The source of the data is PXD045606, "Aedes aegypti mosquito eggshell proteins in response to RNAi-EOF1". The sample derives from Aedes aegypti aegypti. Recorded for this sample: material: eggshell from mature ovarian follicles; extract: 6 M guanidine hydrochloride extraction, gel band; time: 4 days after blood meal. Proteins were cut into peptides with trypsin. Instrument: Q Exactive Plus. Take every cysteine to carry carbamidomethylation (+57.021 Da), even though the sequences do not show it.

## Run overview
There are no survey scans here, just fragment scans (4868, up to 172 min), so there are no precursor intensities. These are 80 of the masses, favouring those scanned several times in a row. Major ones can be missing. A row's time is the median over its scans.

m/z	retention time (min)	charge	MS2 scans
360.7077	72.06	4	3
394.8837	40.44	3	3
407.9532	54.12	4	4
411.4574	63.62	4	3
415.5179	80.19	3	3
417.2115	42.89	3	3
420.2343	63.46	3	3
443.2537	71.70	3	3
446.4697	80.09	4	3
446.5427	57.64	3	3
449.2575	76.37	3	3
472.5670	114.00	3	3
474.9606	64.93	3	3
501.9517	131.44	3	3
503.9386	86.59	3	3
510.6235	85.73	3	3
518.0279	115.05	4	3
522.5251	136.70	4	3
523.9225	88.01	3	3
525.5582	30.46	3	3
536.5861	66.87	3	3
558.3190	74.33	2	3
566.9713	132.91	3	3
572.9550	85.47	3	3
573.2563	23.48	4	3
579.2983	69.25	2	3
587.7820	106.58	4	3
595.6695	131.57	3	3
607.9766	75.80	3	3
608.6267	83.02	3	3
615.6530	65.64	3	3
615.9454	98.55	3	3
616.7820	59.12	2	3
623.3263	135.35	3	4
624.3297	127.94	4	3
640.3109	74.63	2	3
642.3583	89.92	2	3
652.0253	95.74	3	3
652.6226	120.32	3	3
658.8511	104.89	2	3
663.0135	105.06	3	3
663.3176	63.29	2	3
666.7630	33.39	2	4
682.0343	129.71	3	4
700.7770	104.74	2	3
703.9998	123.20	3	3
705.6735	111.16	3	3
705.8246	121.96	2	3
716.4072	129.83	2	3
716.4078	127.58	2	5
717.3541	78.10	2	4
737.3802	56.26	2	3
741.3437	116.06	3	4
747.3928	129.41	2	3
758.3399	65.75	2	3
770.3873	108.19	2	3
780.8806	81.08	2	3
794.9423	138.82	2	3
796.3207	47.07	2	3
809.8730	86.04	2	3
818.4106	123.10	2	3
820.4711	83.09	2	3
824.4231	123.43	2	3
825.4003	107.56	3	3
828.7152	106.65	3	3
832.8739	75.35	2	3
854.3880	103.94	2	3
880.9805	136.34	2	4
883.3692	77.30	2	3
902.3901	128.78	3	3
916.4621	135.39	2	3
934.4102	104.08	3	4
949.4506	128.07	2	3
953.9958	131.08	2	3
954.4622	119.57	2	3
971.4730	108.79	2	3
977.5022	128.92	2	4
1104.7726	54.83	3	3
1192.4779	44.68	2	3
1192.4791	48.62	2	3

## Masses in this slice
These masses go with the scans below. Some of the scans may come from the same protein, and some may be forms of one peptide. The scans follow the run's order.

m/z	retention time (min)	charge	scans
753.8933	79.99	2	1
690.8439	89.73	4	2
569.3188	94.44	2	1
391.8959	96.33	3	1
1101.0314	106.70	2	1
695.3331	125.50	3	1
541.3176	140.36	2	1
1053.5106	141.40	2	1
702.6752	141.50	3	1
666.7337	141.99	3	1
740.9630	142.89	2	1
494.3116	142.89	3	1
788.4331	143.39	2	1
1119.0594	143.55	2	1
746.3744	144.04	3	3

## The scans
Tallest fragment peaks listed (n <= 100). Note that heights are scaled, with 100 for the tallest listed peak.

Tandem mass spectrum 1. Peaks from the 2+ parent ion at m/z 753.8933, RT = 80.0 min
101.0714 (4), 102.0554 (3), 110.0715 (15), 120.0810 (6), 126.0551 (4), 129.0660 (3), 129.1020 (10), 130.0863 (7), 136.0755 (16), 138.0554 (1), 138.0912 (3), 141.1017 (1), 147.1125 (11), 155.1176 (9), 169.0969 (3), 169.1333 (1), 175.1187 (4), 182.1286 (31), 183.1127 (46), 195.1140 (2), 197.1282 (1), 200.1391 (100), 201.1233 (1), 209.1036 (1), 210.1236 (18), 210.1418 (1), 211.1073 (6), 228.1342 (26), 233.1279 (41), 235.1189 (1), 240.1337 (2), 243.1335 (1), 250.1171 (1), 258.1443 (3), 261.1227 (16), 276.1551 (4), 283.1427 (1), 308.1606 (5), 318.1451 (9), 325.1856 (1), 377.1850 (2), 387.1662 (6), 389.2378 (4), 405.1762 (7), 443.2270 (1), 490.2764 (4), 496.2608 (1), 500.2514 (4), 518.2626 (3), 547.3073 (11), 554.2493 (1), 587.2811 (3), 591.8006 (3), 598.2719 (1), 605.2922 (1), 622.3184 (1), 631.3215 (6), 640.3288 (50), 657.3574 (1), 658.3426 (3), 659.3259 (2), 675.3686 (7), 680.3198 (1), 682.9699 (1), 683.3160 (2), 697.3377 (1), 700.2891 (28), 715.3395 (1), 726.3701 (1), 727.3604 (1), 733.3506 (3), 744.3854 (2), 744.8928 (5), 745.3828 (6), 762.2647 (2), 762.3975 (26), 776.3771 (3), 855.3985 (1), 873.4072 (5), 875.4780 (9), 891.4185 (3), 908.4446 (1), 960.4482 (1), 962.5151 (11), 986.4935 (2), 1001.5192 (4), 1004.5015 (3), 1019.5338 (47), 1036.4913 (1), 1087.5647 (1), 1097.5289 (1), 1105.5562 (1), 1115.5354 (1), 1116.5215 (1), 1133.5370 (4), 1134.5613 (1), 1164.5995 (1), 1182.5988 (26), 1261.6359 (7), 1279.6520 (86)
What each peak is:
mz,ion
147.1125,y1 +K
276.1551,y2 +E
389.2378,y3 +L
547.3073,y5 +GT
675.3686,y6 +Q
762.3975,y7 +S
875.4780,y8 +L
962.5151,y9 +S
1019.5338,y10 +G
1182.5988,y11 +Y
591.8006,y11 2+
1279.6520,y12 +P
640.3288,y12 2+
228.1342,b2 +QV
325.1856,b3 +P
745.3828,b7
129.1020,y1-H2O
130.0863,y1-NH3
258.1443,y2-H2O
657.3574,y6-H2O
658.3426,y6-NH3
744.3854,y7-H2O
1001.5192,y10-H2O
1164.5995,y11-H2O
1261.6359,y12-H2O
631.3215,y12-H2O 2+
210.1236,b2-H2O
211.1073,b2-NH3
308.1606,b3-NH3
101.0714,a1
200.1391,a2
744.8928,p-H2O 2+
169.1333,int VP-CO
183.1127,int SL-H2O
197.1282,int VP
201.1233,int SL
233.1279,int PY-CO
243.1335,int LE
261.1227,int PY
318.1451,int PYG
405.1762,int PYGS
518.2626,int PYGSL
605.2922,int PYGSLS
102.0554,imm. E
136.0755,imm. Y
Likeliest peptide: QVPYGSLSQGTLEK, probability 99%
From: AAEL003110-PA (AaeL_AAEL003110, Q17GD7)

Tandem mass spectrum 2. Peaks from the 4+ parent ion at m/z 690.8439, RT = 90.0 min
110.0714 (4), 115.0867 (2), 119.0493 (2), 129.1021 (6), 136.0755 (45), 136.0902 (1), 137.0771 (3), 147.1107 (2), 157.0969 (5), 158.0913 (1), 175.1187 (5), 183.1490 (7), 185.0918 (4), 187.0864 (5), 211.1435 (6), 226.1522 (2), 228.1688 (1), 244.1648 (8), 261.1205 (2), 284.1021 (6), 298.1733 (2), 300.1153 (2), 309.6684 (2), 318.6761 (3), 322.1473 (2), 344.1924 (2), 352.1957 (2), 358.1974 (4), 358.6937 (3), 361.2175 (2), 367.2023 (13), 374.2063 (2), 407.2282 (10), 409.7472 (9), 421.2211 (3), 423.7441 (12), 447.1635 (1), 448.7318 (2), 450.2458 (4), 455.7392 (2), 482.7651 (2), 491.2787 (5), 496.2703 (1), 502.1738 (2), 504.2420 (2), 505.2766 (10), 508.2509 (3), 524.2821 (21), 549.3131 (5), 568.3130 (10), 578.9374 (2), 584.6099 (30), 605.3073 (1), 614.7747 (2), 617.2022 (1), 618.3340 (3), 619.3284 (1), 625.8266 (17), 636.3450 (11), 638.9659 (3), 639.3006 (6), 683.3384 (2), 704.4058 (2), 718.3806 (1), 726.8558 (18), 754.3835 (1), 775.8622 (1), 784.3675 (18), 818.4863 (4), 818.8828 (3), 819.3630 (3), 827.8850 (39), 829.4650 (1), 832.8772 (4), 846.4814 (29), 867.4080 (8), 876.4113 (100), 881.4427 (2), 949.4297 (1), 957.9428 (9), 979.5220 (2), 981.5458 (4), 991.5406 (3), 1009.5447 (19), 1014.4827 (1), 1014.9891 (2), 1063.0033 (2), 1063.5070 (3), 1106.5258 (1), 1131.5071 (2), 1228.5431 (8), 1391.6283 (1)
What each peak is:
mz,ion
175.1187,y1 +R
361.2175,y3 +SV
524.2821,y4 +Y
979.5220,y8
568.3130,y9 2+ +R
625.8266,y10 2+ +D
683.3384,y11 2+ +D
726.8558,y12 2+ +S
784.3675,y13 2+ +D
827.8850,y14 2+ +S
876.4113,y15 2+ +P
584.6099,y15 3+
957.9428,y16 2+ +Y
638.9659,y16 3+
1014.4827,y17 2+ +L
1063.0033,y18 2+ +P
1106.5258,y19 2+ +S
226.1522,b2 +KP
157.0969,b3 2+ +S
450.2458,b4 +H
549.3131,b5 +V
636.3450,b6 +S
318.6761,b6 2+
367.2023,b7 2+ +P
846.4814,b8 +L
423.7441,b8 2+
1009.5447,b9 +Y
505.2766,b9 2+
504.2420,b14 3+
158.0913,y1-NH3
344.1924,y3-NH3
775.8622,y13-NH3 2+
818.8828,y14-H2O 2+
867.4080,y15-H2O 2+
949.4297,y16-NH3 2+
618.3340,b6-H2O
309.6684,b6-H2O 2+
358.1974,b7-H2O 2+
991.5406,b9-H2O
496.2703,b9-H2O 2+
818.4863,a8
981.5458,a9
183.1490,int PL-CO
185.0918,int PS
211.1435,int PL
261.1205,int YP
298.1733,int SPL
322.1473,int PSH
374.2063,int PLY
421.2211,int PSHV
502.1738,int PSDSD
508.2509,int PSHVS
605.3073,int PSHVSP
617.2022,int PSDSDD
110.0714,imm. H
136.0755,imm. Y
137.0771,imm. Y M+1
639.3006,y16 3+ M+1
1014.9891,y17 2+ M+1
1063.5070,y18 2+ M+1
Likeliest peptide: KPSHVSPLYPSDSDDRLNIDYSVR, probability 99%
From: AAEL003110-PA (AaeL_AAEL003110, Q17GD7)

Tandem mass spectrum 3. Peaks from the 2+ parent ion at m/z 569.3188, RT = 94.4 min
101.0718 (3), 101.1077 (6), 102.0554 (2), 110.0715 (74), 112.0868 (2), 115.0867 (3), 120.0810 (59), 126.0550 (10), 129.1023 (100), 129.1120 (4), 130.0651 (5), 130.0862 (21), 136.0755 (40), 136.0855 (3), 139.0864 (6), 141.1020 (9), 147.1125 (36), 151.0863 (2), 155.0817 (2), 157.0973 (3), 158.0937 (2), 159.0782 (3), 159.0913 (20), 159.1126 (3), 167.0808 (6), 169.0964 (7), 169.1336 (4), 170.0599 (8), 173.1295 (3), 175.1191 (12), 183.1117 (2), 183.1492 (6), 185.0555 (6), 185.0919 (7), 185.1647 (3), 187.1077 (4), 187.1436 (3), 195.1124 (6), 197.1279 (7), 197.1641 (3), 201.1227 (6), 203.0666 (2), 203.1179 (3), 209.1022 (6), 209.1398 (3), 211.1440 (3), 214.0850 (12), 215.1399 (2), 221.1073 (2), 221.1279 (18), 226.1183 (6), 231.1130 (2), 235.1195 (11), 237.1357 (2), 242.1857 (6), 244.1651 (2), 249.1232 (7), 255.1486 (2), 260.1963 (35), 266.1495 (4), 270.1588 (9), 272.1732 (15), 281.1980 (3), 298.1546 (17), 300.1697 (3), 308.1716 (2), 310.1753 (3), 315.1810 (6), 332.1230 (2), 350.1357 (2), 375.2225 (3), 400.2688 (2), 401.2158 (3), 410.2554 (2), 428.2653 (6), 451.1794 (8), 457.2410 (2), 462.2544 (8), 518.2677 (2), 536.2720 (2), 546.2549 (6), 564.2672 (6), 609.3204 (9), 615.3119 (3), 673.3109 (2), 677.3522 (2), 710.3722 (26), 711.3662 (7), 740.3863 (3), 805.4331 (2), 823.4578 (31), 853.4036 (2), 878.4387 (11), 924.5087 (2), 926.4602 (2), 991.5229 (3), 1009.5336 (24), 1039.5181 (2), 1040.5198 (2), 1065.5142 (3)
What each peak is:
mz,ion
147.1125,y1 +K
260.1963,y2 +L
375.2225,y3 +D
462.2544,y4 +S
609.3204,y5 +F
710.3722,y6 +T
823.4578,y7 +I
1009.5336,y8 +W
315.1810,b2 +KW
428.2653,b3 +I
878.4387,b7
991.5229,b8 +L
129.1023,y1-H2O
130.0862,y1-NH3
242.1857,y2-H2O
298.1546,b2-NH3
410.2554,b3-H2O
101.1077,a1
400.2688,a3
332.1230,int FSD-H2O
350.1357,int FSD
401.2158,int WIT
451.1794,int TFSD
120.0810,imm. F
159.0913,imm. W
Likeliest peptide: KWITFSDLK, probability 99%
From: AAEL003110-PA (AaeL_AAEL003110, Q17GD7)

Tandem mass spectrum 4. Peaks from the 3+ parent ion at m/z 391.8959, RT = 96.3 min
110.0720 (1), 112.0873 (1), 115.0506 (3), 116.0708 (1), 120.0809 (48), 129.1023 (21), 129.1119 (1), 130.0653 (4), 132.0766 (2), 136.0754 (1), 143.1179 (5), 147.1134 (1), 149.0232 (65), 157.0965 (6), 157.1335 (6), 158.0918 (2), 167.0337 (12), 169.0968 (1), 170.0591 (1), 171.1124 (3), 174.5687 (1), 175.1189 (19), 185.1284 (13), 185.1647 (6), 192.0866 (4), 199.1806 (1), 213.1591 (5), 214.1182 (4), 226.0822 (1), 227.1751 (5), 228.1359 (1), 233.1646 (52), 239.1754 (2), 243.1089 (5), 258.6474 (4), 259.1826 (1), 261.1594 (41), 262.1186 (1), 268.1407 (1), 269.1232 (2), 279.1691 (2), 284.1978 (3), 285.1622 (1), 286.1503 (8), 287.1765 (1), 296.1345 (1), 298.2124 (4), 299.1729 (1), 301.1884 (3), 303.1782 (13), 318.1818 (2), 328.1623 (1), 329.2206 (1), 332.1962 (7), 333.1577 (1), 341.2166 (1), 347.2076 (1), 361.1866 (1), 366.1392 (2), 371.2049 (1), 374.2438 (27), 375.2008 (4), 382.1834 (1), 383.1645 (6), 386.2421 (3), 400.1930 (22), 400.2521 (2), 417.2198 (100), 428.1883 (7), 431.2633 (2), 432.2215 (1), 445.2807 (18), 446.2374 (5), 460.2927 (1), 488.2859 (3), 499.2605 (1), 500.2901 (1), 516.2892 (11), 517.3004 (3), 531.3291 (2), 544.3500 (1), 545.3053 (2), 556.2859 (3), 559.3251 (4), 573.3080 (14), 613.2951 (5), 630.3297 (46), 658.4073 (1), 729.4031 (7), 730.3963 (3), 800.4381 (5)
What each peak is:
mz,ion
175.1189,y1 +R
303.1782,y2 +Q
417.2198,y3 +N
516.2892,y4 +V
258.6474,y4 2+
573.3080,y5 +G
630.3297,y6 +G
729.4031,y7 +V
800.4381,y8 +A
261.1594,b2 +FI
374.2438,b3 +L
445.2807,b4 +A
544.3500,b5 +V
158.0918,y1-NH3
286.1503,y2-NH3
400.1930,y3-NH3
499.2605,y4-NH3
556.2859,y5-NH3
233.1646,a2
115.0506,int GG
129.1023,int VG-CO
143.1179,int AV-CO
157.0965,int VG
157.1335,int LA-CO
171.1124,int AV
185.1284,int LA
199.1806,int IL-CO
214.1182,int VN
227.1751,int IL
228.1359,int AVG
243.1089,int NQ
284.1978,int LAV
298.2124,int ILA
328.1623,int GGVN
341.2166,int LAVG
112.0873,imm. R-NH3
120.0809,imm. F
129.1119,imm. R
Likeliest peptide: FILAVGGVNQR, probability 99%
From: AAEL003110-PA (AaeL_AAEL003110, Q17GD7)

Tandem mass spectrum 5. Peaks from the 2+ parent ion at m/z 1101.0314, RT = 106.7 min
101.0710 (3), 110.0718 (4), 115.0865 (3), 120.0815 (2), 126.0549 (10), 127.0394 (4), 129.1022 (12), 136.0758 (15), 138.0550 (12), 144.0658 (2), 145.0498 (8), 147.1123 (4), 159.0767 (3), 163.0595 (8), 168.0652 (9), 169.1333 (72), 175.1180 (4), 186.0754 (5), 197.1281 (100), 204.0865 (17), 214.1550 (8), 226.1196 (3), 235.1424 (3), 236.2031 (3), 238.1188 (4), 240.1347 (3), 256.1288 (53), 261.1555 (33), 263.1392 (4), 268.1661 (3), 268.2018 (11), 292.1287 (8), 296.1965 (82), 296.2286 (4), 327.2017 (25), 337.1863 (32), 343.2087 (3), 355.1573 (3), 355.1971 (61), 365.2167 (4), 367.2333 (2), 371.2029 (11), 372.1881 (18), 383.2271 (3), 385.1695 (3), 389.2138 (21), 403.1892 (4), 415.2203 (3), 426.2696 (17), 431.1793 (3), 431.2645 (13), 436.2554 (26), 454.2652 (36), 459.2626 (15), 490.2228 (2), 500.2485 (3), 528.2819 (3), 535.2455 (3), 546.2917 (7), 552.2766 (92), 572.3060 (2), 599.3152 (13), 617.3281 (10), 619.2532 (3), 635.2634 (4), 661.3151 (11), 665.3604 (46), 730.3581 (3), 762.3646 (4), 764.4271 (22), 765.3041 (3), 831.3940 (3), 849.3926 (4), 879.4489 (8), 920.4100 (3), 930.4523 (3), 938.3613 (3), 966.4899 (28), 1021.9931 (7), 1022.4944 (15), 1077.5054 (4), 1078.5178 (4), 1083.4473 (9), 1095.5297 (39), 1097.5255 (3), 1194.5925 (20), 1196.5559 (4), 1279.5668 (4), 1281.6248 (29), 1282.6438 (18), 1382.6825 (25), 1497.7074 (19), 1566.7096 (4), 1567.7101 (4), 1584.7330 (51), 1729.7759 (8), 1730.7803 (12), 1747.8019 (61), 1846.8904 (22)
What each peak is:
mz,ion
147.1123,y1 +K
261.1555,y2 +N
389.2138,y3 +Q
552.2766,y4 +Y
665.3604,y5 +I
764.4271,y6 +V
879.4489,y7 +D
966.4899,y8 +S
1095.5297,y9 +E
1194.5925,y10 +V
1281.6248,y11 +S
1382.6825,y12 +T
1497.7074,y13 +D
1584.7330,y14 +S
1747.8019,y15 +Y
1021.9931,y18 2+ +PVV
159.0767,b2 +SA
256.1288,b3 +P
355.1971,b4 +V
454.2652,b5 +V
617.3281,b6 +Y
129.1022,y1-H2O
371.2029,y3-H2O
372.1881,y3-NH3
535.2455,y4-NH3
1566.7096,y14-H2O
1567.7101,y14-NH3
1729.7759,y15-H2O
1730.7803,y15-NH3
238.1188,b3-H2O
337.1863,b4-H2O
436.2554,b5-H2O
599.3152,b6-H2O
327.2017,a4
426.2696,a5
169.1333,int PV-CO
197.1281,int PV
235.1424,int VY-CO
263.1392,int VY
268.1661,int APV
292.1287,int YQ
296.1965,int PVV
367.2333,int APVV
415.2203,int SDVI
431.1793,int VESD
459.2626,int PVVY
546.2917,int PVVYS
661.3151,int PVVYSD
101.0710,imm. Q
136.0758,imm. Y
1022.4944,y18 2+ M+1
Likeliest peptide: SAPVVYSDTSVESDVIYQNK, probability 99%
From: AAEL003110-PA (AaeL_AAEL003110, Q17GD7)

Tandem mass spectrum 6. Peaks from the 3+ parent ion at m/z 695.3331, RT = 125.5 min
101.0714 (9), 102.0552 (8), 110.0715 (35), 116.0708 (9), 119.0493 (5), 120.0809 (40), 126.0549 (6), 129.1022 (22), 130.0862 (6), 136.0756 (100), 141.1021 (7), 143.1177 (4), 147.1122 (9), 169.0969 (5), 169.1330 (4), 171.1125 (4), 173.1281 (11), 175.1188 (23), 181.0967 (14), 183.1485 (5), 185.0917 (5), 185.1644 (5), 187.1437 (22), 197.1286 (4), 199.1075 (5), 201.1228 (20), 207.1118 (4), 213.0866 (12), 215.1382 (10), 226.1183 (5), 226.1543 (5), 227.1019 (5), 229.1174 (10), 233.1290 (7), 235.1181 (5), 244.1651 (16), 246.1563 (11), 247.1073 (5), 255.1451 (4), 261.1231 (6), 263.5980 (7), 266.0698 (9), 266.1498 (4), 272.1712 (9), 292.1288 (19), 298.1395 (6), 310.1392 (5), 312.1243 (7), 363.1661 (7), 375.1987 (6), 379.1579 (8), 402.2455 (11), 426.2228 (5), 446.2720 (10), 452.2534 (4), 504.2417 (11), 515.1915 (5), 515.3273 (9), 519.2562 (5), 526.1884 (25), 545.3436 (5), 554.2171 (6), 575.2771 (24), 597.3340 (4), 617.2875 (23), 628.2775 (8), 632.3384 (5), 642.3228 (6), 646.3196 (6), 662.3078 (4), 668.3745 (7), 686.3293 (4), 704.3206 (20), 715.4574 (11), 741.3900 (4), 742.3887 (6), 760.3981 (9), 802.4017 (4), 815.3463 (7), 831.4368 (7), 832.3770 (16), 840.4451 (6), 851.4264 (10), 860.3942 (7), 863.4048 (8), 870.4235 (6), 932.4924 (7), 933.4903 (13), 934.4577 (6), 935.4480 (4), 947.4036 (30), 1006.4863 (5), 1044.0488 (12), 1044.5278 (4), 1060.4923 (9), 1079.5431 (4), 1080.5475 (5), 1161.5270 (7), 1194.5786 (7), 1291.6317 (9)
What each peak is:
mz,ion
175.1188,y1 +R
246.1563,y2 +A
375.1987,y3 +E
504.2417,y4 +E
575.2771,y5 +A
704.3206,y6 +E
832.3770,y7 +Q
947.4036,y8 +D
1060.4923,y9 +L
1161.5270,y10 +T
292.1288,b2 +YQ
519.2562,b5 +LGG
632.3384,b6 +I
760.3981,b8 +GA
815.3463,y7-NH3
742.3887,b8-H2O
101.0714,imm. Q
102.0552,imm. E
136.0756,imm. Y
Likeliest peptide: YQLGGIGAYTLDQEAEEAR, probability 99%
From: AAEL003110-PA (AaeL_AAEL003110, Q17GD7)

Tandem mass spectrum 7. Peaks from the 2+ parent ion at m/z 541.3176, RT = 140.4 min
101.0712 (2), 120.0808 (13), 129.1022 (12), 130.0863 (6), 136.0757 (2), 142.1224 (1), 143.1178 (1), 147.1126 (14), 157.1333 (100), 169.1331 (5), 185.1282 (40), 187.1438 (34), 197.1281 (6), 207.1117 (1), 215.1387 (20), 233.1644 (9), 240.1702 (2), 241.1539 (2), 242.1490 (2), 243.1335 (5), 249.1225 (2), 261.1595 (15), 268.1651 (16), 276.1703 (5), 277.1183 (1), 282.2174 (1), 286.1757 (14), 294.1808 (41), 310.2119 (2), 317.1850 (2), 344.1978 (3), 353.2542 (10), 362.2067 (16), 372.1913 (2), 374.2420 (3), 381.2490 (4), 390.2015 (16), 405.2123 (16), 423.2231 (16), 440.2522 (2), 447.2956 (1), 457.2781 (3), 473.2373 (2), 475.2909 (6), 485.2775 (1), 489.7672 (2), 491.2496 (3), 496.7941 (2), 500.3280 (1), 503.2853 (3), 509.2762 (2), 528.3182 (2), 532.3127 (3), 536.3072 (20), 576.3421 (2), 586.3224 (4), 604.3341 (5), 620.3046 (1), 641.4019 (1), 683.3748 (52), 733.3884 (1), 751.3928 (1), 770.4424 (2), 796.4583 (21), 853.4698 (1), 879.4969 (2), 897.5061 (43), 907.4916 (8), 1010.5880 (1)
What each peak is:
mz,ion
147.1126,y1 +K
294.1808,y2 +F
423.2231,y3 +E
536.3072,y4 +L
683.3748,y5 +F
796.4583,y6 +L
897.5061,y7 +T
1010.5880,y8 +L
185.1282,b2 +AL
286.1757,b3 +T
129.1022,y1-H2O
130.0863,y1-NH3
276.1703,y2-H2O
405.2123,y3-H2O
879.4969,y7-H2O
440.2522,y7-H2O 2+
496.7941,y8-H2O 2+
268.1651,b3-H2O
381.2490,b4-H2O
528.3182,b5-H2O
641.4019,b6-H2O
770.4424,b7-H2O
157.1333,a2
532.3127,p-H2O 2+
187.1438,int LT-CO
197.1281,int LT-H2O
215.1387,int LT
233.1644,int LF-CO
243.1335,int LE
249.1225,int EF-CO
261.1595,int LF
277.1183,int EF
344.1978,int TLF-H2O
362.2067,int TLF
372.1913,int FLE-H2O
374.2420,int LFL
390.2015,int FLE
475.2909,int LTLF
503.2853,int LFLE
120.0808,imm. F
Likeliest peptide: ALTLFLEFK, probability 99%
From: AAEL003110-PA (AaeL_AAEL003110, Q17GD7)

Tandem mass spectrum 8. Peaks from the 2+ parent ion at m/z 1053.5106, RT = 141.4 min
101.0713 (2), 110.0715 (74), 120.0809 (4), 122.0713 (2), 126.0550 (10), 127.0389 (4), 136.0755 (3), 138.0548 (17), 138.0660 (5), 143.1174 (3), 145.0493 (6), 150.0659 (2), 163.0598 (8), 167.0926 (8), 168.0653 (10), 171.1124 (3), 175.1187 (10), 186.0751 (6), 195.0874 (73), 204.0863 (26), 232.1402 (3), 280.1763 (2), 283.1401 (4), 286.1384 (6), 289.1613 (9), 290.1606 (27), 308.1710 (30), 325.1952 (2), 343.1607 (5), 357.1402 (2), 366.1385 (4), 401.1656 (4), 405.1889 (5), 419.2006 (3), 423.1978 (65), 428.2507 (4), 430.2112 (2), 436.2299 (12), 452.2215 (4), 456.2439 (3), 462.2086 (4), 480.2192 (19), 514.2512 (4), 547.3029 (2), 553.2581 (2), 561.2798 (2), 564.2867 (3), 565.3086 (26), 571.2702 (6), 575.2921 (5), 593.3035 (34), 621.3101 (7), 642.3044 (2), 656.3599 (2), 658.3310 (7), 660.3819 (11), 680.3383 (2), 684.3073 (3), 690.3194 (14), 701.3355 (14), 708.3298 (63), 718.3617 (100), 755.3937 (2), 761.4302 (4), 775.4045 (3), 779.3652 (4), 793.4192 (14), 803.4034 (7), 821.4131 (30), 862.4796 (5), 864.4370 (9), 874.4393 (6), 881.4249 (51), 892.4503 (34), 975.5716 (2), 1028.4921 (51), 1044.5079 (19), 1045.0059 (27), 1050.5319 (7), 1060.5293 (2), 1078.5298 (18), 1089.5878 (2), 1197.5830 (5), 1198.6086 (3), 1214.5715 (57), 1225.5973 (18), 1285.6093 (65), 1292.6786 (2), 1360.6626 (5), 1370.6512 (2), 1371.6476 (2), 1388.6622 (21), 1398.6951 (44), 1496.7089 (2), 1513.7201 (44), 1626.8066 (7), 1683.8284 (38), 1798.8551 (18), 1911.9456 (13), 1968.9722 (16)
What each peak is:
mz,ion
175.1187,y1 +R
232.1402,y2 +G
289.1613,y3 +G
436.2299,y4 +F
564.2867,y5 +Q
621.3101,y6 +G
718.3617,y7 +P
881.4249,y8 +Y
1028.4921,y9 +F
1214.5715,y10 +W
1285.6093,y11 +A
1398.6951,y12 +I
1513.7201,y13 +D
1626.8066,y14 +I
1683.8284,y15 +G
1798.8551,y16 +D
1911.9456,y17 +L
1968.9722,y18 +G
195.0874,b2 +HG
308.1710,b3 +L
423.1978,b4 +D
480.2192,b5 +G
593.3035,b6 +I
708.3298,b7 +D
821.4131,b8 +I
892.4503,b9 +A
1078.5298,b10 +W
1225.5973,b11 +F
1388.6622,b12 +Y
419.2006,y4-NH3
701.3355,y7-NH3
290.1606,b3-H2O
405.1889,b4-H2O
462.2086,b5-H2O
575.2921,b6-H2O
690.3194,b7-H2O
803.4034,b8-H2O
874.4393,b9-H2O
1060.5293,b10-H2O
1370.6512,b12-H2O
167.0926,a2
280.1763,a3
452.2215,a5
565.3086,a6
680.3383,a7
793.4192,a8
1050.5319,a10
1360.6626,a12
1044.5079,p-H2O 2+
1045.0059,p-NH3 2+
143.1174,int GL-CO
171.1124,int GL
283.1401,int PGQ
286.1384,int GLD
343.1607,int GLDG
401.1656,int DGID
430.2112,int PGQF
101.0713,imm. Q
110.0715,imm. H
120.0809,imm. F
136.0755,imm. Y
1371.6476,b12-H2O M+1
Likeliest peptide: HGLDGIDIAWFYPGQFGGR, probability 99%
From: AAEL003110-PA (AaeL_AAEL003110, Q17GD7)

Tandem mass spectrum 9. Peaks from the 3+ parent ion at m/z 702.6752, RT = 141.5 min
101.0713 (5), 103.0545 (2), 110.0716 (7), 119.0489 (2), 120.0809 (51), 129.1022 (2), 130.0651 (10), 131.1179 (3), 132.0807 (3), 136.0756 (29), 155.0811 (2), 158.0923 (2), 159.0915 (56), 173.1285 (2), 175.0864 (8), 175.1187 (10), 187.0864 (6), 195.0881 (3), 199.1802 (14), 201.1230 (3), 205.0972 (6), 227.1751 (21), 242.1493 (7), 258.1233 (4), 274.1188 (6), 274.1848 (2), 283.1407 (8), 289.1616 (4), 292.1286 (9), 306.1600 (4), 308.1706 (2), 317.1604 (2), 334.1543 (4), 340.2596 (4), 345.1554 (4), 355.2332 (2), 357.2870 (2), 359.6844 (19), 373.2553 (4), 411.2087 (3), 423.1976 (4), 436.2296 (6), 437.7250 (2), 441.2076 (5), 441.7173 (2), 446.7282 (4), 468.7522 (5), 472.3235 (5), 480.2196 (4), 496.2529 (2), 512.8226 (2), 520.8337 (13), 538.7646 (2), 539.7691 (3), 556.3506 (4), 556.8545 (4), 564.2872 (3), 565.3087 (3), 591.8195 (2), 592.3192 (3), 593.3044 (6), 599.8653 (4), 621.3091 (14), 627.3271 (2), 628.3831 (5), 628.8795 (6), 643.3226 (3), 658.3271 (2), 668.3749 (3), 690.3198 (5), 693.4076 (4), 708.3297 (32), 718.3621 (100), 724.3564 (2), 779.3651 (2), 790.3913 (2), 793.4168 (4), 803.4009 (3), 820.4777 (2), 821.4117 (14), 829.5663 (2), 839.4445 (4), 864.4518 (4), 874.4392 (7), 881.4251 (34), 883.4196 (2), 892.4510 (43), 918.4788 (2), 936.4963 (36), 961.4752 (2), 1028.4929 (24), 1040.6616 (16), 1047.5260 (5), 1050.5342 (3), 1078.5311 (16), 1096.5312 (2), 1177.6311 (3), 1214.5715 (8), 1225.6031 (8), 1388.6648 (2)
The same neutral mass as scan 8, in a different charge state and at about the same time. Recurring here: scan 8's y3, y4, y5, y6, y7, y8, y9 and y10.
What each peak is:
mz,ion
175.1187,y1 +R
289.1616,y3 +GG
436.2296,y4 +F
564.2872,y5 +Q
621.3091,y6 +G
718.3621,y7 +P
359.6844,y7 2+
881.4251,y8 +Y
1028.4929,y9 +F
1214.5715,y10 +W
195.0881,b2 +HG
308.1706,b3 +L
423.1976,b4 +D
480.2196,b5 +G
593.3044,b6 +I
708.3297,b7 +D
821.4117,b8 +I
411.2087,b8 2+
892.4510,b9 +A
446.7282,b9 2+
1078.5311,b10 +W
539.7691,b10 2+
1225.6031,b11 +F
1388.6648,b12 +Y
158.0923,y1-NH3
690.3198,b7-H2O
803.4009,b8-H2O
874.4392,b9-H2O
437.7250,b9-H2O 2+
565.3087,a6
793.4168,a8
864.4518,a9
1050.5342,a10
155.0811,int PG
205.0972,int FG
258.1233,int AW
283.1407,int PGQ
306.1600,int WF-CO
334.1543,int WF
101.0713,imm. Q
110.0716,imm. H
120.0809,imm. F
136.0756,imm. Y
159.0915,imm. W
Likeliest peptide: HGLDGIDIAWFYPGQFGGR, probability 99%
From: AAEL003110-PA (AaeL_AAEL003110, Q17GD7)

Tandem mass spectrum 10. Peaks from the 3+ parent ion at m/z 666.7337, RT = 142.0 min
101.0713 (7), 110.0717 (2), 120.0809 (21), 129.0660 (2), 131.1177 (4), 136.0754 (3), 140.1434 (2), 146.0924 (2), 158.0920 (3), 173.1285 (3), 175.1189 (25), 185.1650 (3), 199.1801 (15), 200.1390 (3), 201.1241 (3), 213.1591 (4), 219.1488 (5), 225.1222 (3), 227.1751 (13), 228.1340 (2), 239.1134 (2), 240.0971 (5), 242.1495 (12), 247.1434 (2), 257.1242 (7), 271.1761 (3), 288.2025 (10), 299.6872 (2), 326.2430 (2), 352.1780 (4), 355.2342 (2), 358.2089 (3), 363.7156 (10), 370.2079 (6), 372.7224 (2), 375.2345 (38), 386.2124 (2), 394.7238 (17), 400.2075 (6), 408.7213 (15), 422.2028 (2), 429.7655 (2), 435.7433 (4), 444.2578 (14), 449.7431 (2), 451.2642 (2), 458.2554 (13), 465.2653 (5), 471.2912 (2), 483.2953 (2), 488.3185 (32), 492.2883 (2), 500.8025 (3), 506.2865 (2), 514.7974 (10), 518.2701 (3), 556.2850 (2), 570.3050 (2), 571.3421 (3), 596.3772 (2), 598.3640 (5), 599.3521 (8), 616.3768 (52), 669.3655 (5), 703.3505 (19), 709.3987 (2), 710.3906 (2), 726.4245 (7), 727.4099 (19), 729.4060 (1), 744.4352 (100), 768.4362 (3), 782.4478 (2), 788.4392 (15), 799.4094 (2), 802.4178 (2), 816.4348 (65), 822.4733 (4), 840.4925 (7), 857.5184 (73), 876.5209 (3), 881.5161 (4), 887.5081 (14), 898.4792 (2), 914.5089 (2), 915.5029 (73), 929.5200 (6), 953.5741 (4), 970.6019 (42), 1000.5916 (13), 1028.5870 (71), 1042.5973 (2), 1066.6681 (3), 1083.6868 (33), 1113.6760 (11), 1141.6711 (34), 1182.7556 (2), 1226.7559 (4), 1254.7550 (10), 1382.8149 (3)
What each peak is:
mz,ion
175.1189,y1 +R
288.2025,y2 +L
375.2345,y3 +S
488.3185,y4 +L
616.3768,y5 +Q
744.4352,y6 +Q
372.7224,y6 2+
857.5184,y7 +L
970.6019,y8 +L
1083.6868,y9 +L
1182.7556,y10 +V
876.5209,y15 2+
247.1434,b2 +FV
518.2701,b4 +DR
703.3505,b6 +AN
352.1780,b6 2+
816.4348,b7 +L
408.7213,b7 2+
915.5029,b8 +V
458.2554,b8 2+
1028.5870,b9 +L
514.7974,b9 2+
1141.6711,b10 +L
571.3421,b10 2+
1254.7550,b11 +L
1382.8149,b12 +Q
158.0920,y1-NH3
271.1761,y2-NH3
358.2089,y3-NH3
471.2912,y4-NH3
598.3640,y5-H2O
599.3521,y5-NH3
299.6872,y5-H2O 2+
726.4245,y6-H2O
727.4099,y6-NH3
363.7156,y6-H2O 2+
840.4925,y7-NH3
953.5741,y8-NH3
1066.6681,y9-NH3
799.4094,b7-NH3
400.2075,b7-NH3 2+
898.4792,b8-NH3
449.7431,b8-NH3 2+
506.2865,b9-NH3 2+
219.1488,a2
788.4392,a7
887.5081,a8
1000.5916,a9
1113.6760,a10
1226.7559,a11
173.1285,int LS-CO
185.1650,int LV-CO
199.1801,int LL-CO
200.1390,int NL-CO
201.1241,int LS
213.1591,int LV
227.1751,int LL
228.1340,int NL
242.1495,int LQ
257.1242,int QQ
326.2430,int LVL
355.2342,int LLQ
370.2079,int LQQ
483.2953,int LLQQ
101.0713,imm. Q
120.0809,imm. F
Likeliest peptide: FVDRANLVLLLQQLSLR, probability 99%
From: AAEL003110-PA (AaeL_AAEL003110, Q17GD7)

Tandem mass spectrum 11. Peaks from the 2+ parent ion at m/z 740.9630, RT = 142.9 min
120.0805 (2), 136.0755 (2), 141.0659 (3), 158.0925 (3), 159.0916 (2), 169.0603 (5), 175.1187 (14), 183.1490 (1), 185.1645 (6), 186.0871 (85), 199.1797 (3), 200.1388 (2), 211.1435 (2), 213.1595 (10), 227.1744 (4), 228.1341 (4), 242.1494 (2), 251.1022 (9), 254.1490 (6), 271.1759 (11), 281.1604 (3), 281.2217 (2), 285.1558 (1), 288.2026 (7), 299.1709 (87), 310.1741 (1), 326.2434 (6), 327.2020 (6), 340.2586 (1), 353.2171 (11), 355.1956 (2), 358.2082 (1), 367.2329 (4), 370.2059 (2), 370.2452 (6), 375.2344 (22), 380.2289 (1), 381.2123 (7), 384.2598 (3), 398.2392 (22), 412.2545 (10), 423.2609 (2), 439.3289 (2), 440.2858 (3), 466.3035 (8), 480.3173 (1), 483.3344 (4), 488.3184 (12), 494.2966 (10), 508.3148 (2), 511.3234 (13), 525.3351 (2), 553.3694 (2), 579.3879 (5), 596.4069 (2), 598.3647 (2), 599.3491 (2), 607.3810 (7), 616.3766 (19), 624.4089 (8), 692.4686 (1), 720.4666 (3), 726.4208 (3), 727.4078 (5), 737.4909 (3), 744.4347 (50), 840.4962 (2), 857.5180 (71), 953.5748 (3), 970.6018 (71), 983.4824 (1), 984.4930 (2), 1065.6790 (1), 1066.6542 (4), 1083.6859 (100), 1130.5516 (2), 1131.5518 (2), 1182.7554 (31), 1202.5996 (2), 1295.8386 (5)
Compared with scan 10, the neutral mass is about 517.27 Da lighter. Recurring here: scan 10's y3, y4, y5, y6, y7, y8, y9 and y10. Shifted by that mass: that scan's b6 to 186.0871 (b2 here), b7 to 299.1709 (b3 here), b8 to 398.2392 (b4 here), b9 to 511.3234 (b5 here), b10 to 624.4089 (b6 here).
What each peak is:
mz,ion
175.1187,y1 +R
288.2026,y2 +L
375.2344,y3 +S
488.3184,y4 +L
616.3766,y5 +Q
744.4347,y6 +Q
857.5180,y7 +L
970.6018,y8 +L
1083.6859,y9 +L
1182.7554,y10 +V
1295.8386,y11 +L
186.0871,b2 +AN
299.1709,b3 +L
398.2392,b4 +V
511.3234,b5 +L
624.4089,b6 +L
737.4909,b7 +L
358.2082,y3-NH3
598.3647,y5-H2O
599.3491,y5-NH3
726.4208,y6-H2O
727.4078,y6-NH3
840.4962,y7-NH3
953.5748,y8-NH3
1065.6790,y9-H2O
1066.6542,y9-NH3
169.0603,b2-NH3
281.1604,b3-H2O
380.2289,b4-H2O
381.2123,b4-NH3
494.2966,b5-NH3
607.3810,b6-NH3
720.4666,b7-NH3
158.0925,a2
271.1759,a3
370.2452,a4
185.1645,int LV-CO
199.1797,int LL-CO
200.1388,int NL-CO
213.1595,int LV
227.1744,int LL
228.1341,int NL
242.1494,int LQ
326.2434,int LVL
327.2020,int NLV
340.2586,int LLL
370.2059,int LQQ
439.3289,int LVLL
440.2858,int NLVL
Likeliest peptide: ANLVLLLQQLSLR, probability 99%
From: AAEL003110-PA (AaeL_AAEL003110, Q17GD7)

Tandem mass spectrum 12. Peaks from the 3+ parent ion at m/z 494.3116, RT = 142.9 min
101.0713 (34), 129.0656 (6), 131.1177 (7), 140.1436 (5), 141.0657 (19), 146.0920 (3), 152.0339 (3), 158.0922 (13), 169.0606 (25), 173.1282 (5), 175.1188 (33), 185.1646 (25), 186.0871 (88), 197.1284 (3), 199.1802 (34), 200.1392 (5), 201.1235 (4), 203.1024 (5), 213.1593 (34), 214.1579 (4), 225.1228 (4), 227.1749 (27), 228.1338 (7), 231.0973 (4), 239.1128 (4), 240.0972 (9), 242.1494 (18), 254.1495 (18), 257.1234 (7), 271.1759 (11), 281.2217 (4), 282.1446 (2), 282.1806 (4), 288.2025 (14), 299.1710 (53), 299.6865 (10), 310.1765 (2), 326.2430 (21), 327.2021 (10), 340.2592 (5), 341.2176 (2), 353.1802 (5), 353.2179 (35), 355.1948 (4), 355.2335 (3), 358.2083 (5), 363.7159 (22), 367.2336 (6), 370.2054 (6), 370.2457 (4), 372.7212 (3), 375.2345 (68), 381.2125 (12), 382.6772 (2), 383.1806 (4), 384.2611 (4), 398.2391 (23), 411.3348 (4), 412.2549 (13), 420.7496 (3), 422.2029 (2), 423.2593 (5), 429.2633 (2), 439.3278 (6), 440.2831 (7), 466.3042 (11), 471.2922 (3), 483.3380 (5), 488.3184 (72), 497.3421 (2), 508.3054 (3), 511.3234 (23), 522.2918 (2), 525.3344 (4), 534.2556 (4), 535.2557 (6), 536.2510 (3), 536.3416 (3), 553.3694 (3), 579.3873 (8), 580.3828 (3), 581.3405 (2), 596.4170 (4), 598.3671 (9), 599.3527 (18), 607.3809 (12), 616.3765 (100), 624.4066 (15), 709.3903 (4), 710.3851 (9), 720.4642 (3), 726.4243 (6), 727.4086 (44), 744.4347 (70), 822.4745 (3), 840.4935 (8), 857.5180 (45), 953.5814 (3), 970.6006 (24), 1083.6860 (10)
Same neutral mass as scan 11, in a different charge state and at about the same time. Recurring here: scan 11's y2, y3, y4, y5, y6, y7, y8 and y9.
What each peak is:
mz,ion
175.1188,y1 +R
288.2025,y2 +L
375.2345,y3 +S
488.3184,y4 +L
616.3765,y5 +Q
744.4347,y6 +Q
372.7212,y6 2+
857.5180,y7 +L
429.2633,y7 2+
970.6006,y8 +L
1083.6860,y9 +L
186.0871,b2 +AN
299.1710,b3 +L
398.2391,b4 +V
511.3234,b5 +L
624.4066,b6 +L
358.2083,y3-NH3
471.2922,y4-NH3
598.3671,y5-H2O
599.3527,y5-NH3
299.6865,y5-H2O 2+
726.4243,y6-H2O
727.4086,y6-NH3
363.7159,y6-H2O 2+
840.4935,y7-NH3
420.7496,y7-NH3 2+
953.5814,y8-NH3
169.0606,b2-NH3
282.1446,b3-NH3
381.2125,b4-NH3
607.3809,b6-NH3
720.4642,b7-NH3
158.0922,a2
271.1759,a3
370.2457,a4
173.1282,int LS-CO
185.1646,int LV-CO
199.1802,int LL-CO
200.1392,int NL-CO
201.1235,int LS
213.1593,int LV
227.1749,int LL
228.1338,int NL
242.1494,int LQ
257.1234,int QQ
326.2430,int LVL
327.2021,int NLV
340.2592,int LLL
355.2335,int LLQ
370.2054,int LQQ
439.3278,int LVLL
440.2831,int NLVL
101.0713,imm. Q
Likeliest peptide: ANLVLLLQQLSLR, probability 99%
From: AAEL003110-PA (AaeL_AAEL003110, Q17GD7)

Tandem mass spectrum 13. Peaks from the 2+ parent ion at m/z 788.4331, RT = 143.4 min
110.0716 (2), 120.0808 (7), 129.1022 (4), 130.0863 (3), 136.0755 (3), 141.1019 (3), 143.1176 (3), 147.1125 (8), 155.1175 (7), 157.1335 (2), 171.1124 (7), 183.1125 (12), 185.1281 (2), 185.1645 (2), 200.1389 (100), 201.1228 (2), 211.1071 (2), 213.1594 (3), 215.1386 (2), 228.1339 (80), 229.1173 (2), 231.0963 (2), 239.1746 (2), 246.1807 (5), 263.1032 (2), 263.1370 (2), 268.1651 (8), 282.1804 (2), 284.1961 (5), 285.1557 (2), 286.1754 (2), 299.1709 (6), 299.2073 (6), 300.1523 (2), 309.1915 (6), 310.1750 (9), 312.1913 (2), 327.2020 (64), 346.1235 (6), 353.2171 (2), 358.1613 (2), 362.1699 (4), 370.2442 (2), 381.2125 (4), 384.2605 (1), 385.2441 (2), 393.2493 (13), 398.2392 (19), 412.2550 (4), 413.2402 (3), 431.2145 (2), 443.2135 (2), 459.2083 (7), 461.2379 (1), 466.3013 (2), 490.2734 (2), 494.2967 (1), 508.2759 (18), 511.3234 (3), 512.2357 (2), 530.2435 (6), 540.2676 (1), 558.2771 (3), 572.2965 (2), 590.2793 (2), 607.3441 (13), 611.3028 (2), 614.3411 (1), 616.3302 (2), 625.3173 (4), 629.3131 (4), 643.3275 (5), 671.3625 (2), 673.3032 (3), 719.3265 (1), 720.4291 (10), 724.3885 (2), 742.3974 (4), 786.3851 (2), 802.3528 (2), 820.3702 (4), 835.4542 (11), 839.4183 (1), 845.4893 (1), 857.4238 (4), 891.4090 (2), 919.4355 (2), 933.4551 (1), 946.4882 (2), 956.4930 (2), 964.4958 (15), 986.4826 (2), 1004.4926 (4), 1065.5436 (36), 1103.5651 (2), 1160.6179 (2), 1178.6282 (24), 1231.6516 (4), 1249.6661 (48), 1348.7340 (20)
What each peak is:
mz,ion
147.1125,y1 +K
246.1807,y2 +V
393.2493,y3 +F
508.2759,y4 +D
607.3441,y5 +V
720.4291,y6 +I
835.4542,y7 +D
964.4958,y8 +E
1065.5436,y9 +T
1178.6282,y10 +L
1249.6661,y11 +A
1348.7340,y12 +V
228.1339,b2 +NL
327.2020,b3 +V
398.2392,b4 +A
511.3234,b5 +L
129.1022,y1-H2O
130.0863,y1-NH3
946.4882,y8-H2O
1160.6179,y10-H2O
1231.6516,y11-H2O
616.3302,y11-H2O 2+
211.1071,b2-NH3
309.1915,b3-H2O
310.1750,b3-NH3
381.2125,b4-NH3
494.2967,b5-NH3
724.3885,b7-NH3
839.4183,b8-NH3
200.1389,a2
299.2073,a3
370.2442,a4
143.1176,int VA-CO
157.1335,int AL-CO
171.1124,int VA
185.1281,int AL
185.1645,int LV-CO
201.1228,int DI-CO
213.1594,int LV
215.1386,int LT
229.1173,int DI
231.0963,int TE
263.1032,int DF
268.1651,int ALT-H2O
284.1961,int LVA
286.1754,int ALT
346.1235,int TED
358.1613,int EDI
362.1699,int VDF
385.2441,int VALT
443.2135,int DIVD
459.2083,int LTED
461.2379,int VDFV
120.0808,imm. F
Likeliest peptide: NLVALTEDIVDFVK, probability 99%
From: AAEL003110-PA (AaeL_AAEL003110, Q17GD7)

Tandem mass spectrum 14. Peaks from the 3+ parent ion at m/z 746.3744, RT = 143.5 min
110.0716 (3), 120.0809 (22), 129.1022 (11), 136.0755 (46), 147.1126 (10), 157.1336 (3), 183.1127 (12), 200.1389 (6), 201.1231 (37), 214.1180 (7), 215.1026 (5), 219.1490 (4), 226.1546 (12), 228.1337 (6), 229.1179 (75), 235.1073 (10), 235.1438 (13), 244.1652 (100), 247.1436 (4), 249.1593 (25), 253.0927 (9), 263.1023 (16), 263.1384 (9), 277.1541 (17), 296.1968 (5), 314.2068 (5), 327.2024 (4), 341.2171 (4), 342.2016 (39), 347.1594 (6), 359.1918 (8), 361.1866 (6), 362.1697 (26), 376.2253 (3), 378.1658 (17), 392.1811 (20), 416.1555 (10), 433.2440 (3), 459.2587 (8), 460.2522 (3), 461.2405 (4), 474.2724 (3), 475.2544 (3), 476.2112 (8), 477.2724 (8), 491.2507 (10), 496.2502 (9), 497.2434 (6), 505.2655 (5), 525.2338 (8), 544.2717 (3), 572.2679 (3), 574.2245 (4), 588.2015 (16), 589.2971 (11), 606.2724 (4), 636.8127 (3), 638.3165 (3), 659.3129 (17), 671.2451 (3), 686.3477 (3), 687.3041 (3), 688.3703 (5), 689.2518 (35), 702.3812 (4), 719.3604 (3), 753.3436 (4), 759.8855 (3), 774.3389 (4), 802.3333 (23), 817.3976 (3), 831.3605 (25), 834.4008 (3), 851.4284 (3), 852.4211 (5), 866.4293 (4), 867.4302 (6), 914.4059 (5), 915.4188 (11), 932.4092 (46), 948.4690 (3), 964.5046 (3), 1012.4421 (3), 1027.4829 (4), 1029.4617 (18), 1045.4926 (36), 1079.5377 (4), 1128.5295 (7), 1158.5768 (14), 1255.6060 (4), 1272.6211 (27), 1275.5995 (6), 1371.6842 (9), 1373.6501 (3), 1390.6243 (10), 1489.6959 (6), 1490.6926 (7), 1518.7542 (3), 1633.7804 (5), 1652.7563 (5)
What each peak is:
mz,ion
147.1126,y1 +K
244.1652,y2 +P
359.1918,y3 +D
496.2502,y4 +H
659.3129,y5 +Y
774.3389,y6 +D
831.3605,y7 +G
932.4092,y8 +T
1045.4926,y9 +L
1158.5768,y10 +L
1272.6211,y11 +N
636.8127,y11 2+
1371.6842,y12 +V
686.3477,y12 2+
1518.7542,y13 +F
759.8855,y13 2+
1633.7804,y14 +D
817.3976,y14 2+
948.4690,y16 2+ +YV
229.1179,b2 +ID
342.2016,b3 +L
505.2655,b4 +Y
719.3604,b6 +VD
866.4293,b7 +F
1079.5377,b9 +VN
129.1022,y1-H2O
226.1546,y2-H2O
914.4059,y8-H2O
1027.4829,y9-H2O
201.1231,a2
314.2068,a3
477.2724,a4
200.1389,int NL-CO
214.1180,int VN
215.1026,int VD
219.1490,int FV-CO
228.1337,int NL
235.1073,int DF-CO
235.1438,int YV-CO
247.1436,int FV
249.1593,int LY-CO
253.0927,int HD
263.1023,int DF
263.1384,int YV
277.1541,int LY
327.2024,int VNL
341.2171,int NLL
361.1866,int FVN
362.1697,int VDF
376.2253,int LYV
378.1658,int YVD
392.1811,int DLY
416.1555,int DYH
461.2405,int VDFV
474.2724,int FVNL
476.2112,int DFVN
491.2507,int DLYV
525.2338,int YVDF
110.0716,imm. H
120.0809,imm. F
136.0755,imm. Y
Likeliest peptide: IDLYVDFVNLLTGDYHDPK, probability 99%
From: AAEL003110-PA (AaeL_AAEL003110, Q17GD7)

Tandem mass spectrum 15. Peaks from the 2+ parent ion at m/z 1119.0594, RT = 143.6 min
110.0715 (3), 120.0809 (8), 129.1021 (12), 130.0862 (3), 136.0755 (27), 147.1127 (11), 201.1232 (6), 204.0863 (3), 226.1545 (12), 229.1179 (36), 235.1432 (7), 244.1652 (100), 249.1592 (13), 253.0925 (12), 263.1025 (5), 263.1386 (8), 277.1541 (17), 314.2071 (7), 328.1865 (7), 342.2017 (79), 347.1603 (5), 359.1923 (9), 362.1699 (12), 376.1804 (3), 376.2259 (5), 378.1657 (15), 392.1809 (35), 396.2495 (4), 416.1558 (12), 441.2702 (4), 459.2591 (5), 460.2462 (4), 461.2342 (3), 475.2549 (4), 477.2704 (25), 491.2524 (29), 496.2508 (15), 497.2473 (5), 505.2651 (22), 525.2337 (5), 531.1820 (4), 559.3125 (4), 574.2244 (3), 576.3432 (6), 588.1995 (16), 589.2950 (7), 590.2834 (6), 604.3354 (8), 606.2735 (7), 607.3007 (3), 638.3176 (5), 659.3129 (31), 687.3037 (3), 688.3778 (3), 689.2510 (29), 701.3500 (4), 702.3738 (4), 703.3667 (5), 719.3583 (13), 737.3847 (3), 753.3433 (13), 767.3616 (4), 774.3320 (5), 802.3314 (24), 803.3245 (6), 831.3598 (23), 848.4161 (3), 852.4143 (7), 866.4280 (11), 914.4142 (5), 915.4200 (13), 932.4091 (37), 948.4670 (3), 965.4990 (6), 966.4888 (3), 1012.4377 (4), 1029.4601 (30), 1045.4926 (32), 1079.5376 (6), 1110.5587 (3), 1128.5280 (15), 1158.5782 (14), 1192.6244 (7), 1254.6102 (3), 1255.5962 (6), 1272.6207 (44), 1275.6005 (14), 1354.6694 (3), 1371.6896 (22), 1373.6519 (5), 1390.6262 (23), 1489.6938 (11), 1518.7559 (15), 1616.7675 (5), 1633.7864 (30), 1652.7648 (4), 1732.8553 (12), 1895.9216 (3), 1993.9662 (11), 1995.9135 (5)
The same neutral mass as scan 14, in a different charge state and at about the same time. Shared peaks include scan 14's y8, y9, y10, y11, y12, y13, y14 and y16 2+.
What each peak is:
mz,ion
147.1127,y1 +K
244.1652,y2 +P
359.1923,y3 +D
496.2508,y4 +H
659.3129,y5 +Y
831.3598,y7 +GD
932.4091,y8 +T
1045.4926,y9 +L
1158.5782,y10 +L
1272.6207,y11 +N
1371.6896,y12 +V
1518.7559,y13 +F
1633.7864,y14 +D
1732.8553,y15 +V
1895.9216,y16 +Y
948.4670,y16 2+
229.1179,b2 +ID
342.2017,b3 +L
505.2651,b4 +Y
604.3354,b5 +V
719.3583,b6 +D
866.4280,b7 +F
965.4990,b8 +V
1079.5376,b9 +N
1192.6244,b10 +L
1993.9662,b17
129.1021,y1-H2O
130.0862,y1-NH3
226.1545,y2-H2O
1254.6102,y11-H2O
1255.5962,y11-NH3
1354.6694,y12-NH3
1616.7675,y14-NH3
701.3500,b6-H2O
848.4161,b7-H2O
201.1232,a2
314.2071,a3
477.2704,a4
235.1432,int YV-CO
249.1592,int LY-CO
253.0925,int HD
263.1025,int DF
263.1386,int YV
277.1541,int LY
362.1699,int VDF
376.2259,int LYV
378.1657,int YVD
392.1809,int DLY
416.1558,int DYH
491.2524,int DLYV
525.2337,int YVDF
531.1820,int DYHD
110.0715,imm. H
120.0809,imm. F
136.0755,imm. Y
Likeliest peptide: IDLYVDFVNLLTGDYHDPK, probability 99%
From: AAEL003110-PA (AaeL_AAEL003110, Q17GD7)

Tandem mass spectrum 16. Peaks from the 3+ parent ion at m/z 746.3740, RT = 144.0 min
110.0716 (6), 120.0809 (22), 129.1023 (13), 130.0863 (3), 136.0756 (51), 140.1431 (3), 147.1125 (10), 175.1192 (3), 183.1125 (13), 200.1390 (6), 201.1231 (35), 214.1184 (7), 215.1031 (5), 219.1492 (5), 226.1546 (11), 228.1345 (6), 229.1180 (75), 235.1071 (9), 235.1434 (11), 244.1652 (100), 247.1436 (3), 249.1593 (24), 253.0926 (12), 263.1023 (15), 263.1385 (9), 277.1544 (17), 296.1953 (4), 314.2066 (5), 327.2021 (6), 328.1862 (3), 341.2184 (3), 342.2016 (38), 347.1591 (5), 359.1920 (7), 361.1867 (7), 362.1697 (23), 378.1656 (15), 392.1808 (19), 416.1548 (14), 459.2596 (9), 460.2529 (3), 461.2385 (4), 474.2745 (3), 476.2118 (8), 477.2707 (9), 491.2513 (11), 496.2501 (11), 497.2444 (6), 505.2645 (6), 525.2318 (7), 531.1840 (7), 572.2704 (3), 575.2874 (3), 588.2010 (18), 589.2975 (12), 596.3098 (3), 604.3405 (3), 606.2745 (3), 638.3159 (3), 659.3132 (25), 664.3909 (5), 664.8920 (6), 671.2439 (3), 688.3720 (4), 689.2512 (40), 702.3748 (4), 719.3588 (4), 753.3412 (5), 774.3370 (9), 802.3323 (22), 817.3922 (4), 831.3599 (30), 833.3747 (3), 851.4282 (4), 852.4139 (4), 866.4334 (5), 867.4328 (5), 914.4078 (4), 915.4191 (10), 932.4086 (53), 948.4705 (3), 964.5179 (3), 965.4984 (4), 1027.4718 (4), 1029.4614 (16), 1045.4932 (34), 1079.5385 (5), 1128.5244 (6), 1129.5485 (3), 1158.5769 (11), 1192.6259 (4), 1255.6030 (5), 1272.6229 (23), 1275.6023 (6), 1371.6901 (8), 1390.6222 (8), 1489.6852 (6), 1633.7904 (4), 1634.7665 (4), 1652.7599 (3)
Same precursor as scan 14. The peaks in common include that scan's y7, y8, y9, y10, y11, y12, y14 and y14 2+.
What each peak is:
mz,ion
147.1125,y1 +K
244.1652,y2 +P
359.1920,y3 +D
496.2501,y4 +H
659.3132,y5 +Y
774.3370,y6 +D
831.3599,y7 +G
932.4086,y8 +T
1045.4932,y9 +L
1158.5769,y10 +L
1272.6229,y11 +N
1371.6901,y12 +V
1633.7904,y14 +DF
817.3922,y14 2+
229.1180,b2 +ID
342.2016,b3 +L
505.2645,b4 +Y
719.3588,b6 +VD
866.4334,b7 +F
965.4984,b8 +V
1079.5385,b9 +N
1192.6259,b10 +L
129.1023,y1-H2O
130.0863,y1-NH3
226.1546,y2-H2O
1255.6030,y11-NH3
201.1231,a2
314.2066,a3
477.2707,a4
200.1390,int NL-CO
214.1184,int VN
215.1031,int VD
219.1492,int FV-CO
228.1345,int NL
235.1071,int DF-CO
235.1434,int YV-CO
247.1436,int FV
249.1593,int LY-CO
253.0926,int HD
263.1023,int DF
263.1385,int YV
277.1544,int LY
327.2021,int VNL
341.2184,int NLL
361.1867,int FVN
362.1697,int VDF
378.1656,int YVD
392.1808,int DLY
416.1548,int DYH
461.2385,int VDFV
476.2118,int DFVN
491.2513,int DLYV
525.2318,int YVDF
531.1840,int DYHD
110.0716,imm. H
120.0809,imm. F
136.0756,imm. Y
867.4328,b7 M+1
Likeliest peptide: IDLYVDFVNLLTGDYHDPK, probability 99%
From: AAEL003110-PA (AaeL_AAEL003110, Q17GD7)

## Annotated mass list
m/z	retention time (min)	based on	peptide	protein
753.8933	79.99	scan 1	QVPYGSLSQGTLEK	AAEL003110-PA (Q17GD7)
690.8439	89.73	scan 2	KPSHVSPLYPSDSDDRLNIDYSVR	AAEL003110-PA (Q17GD7)
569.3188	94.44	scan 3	KWITFSDLK	AAEL003110-PA (Q17GD7)
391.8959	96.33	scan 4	FILAVGGVNQR	AAEL003110-PA (Q17GD7)
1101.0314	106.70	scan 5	SAPVVYSDTSVESDVIYQNK	AAEL003110-PA (Q17GD7)
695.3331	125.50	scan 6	YQLGGIGAYTLDQEAEEAR	AAEL003110-PA (Q17GD7)
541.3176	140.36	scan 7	ALTLFLEFK	AAEL003110-PA (Q17GD7)
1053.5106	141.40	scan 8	HGLDGIDIAWFYPGQFGGR	AAEL003110-PA (Q17GD7)
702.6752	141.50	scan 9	HGLDGIDIAWFYPGQFGGR	AAEL003110-PA (Q17GD7)
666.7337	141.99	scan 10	FVDRANLVLLLQQLSLR	AAEL003110-PA (Q17GD7)
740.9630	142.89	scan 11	ANLVLLLQQLSLR	AAEL003110-PA (Q17GD7)
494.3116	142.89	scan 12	ANLVLLLQQLSLR	AAEL003110-PA (Q17GD7)
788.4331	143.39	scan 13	NLVALTEDIVDFVK	AAEL003110-PA (Q17GD7)
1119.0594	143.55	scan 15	IDLYVDFVNLLTGDYHDPK	AAEL003110-PA (Q17GD7)
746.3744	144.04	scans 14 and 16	IDLYVDFVNLLTGDYHDPK	AAEL003110-PA (Q17GD7)

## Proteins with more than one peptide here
- Scans 1, 2, 3, 4, 5, 6, 7, 8, 9, 10, 11, 12, 13, 14, 15 and 16: 12 peptides of AAEL003110-PA (AaeL_AAEL003110, Q17GD7). These scans cover residues 123-136, 303-325, 337-355, 466-485, 533-541, 553-563, 591-626 and 654-696 of its 919 residues.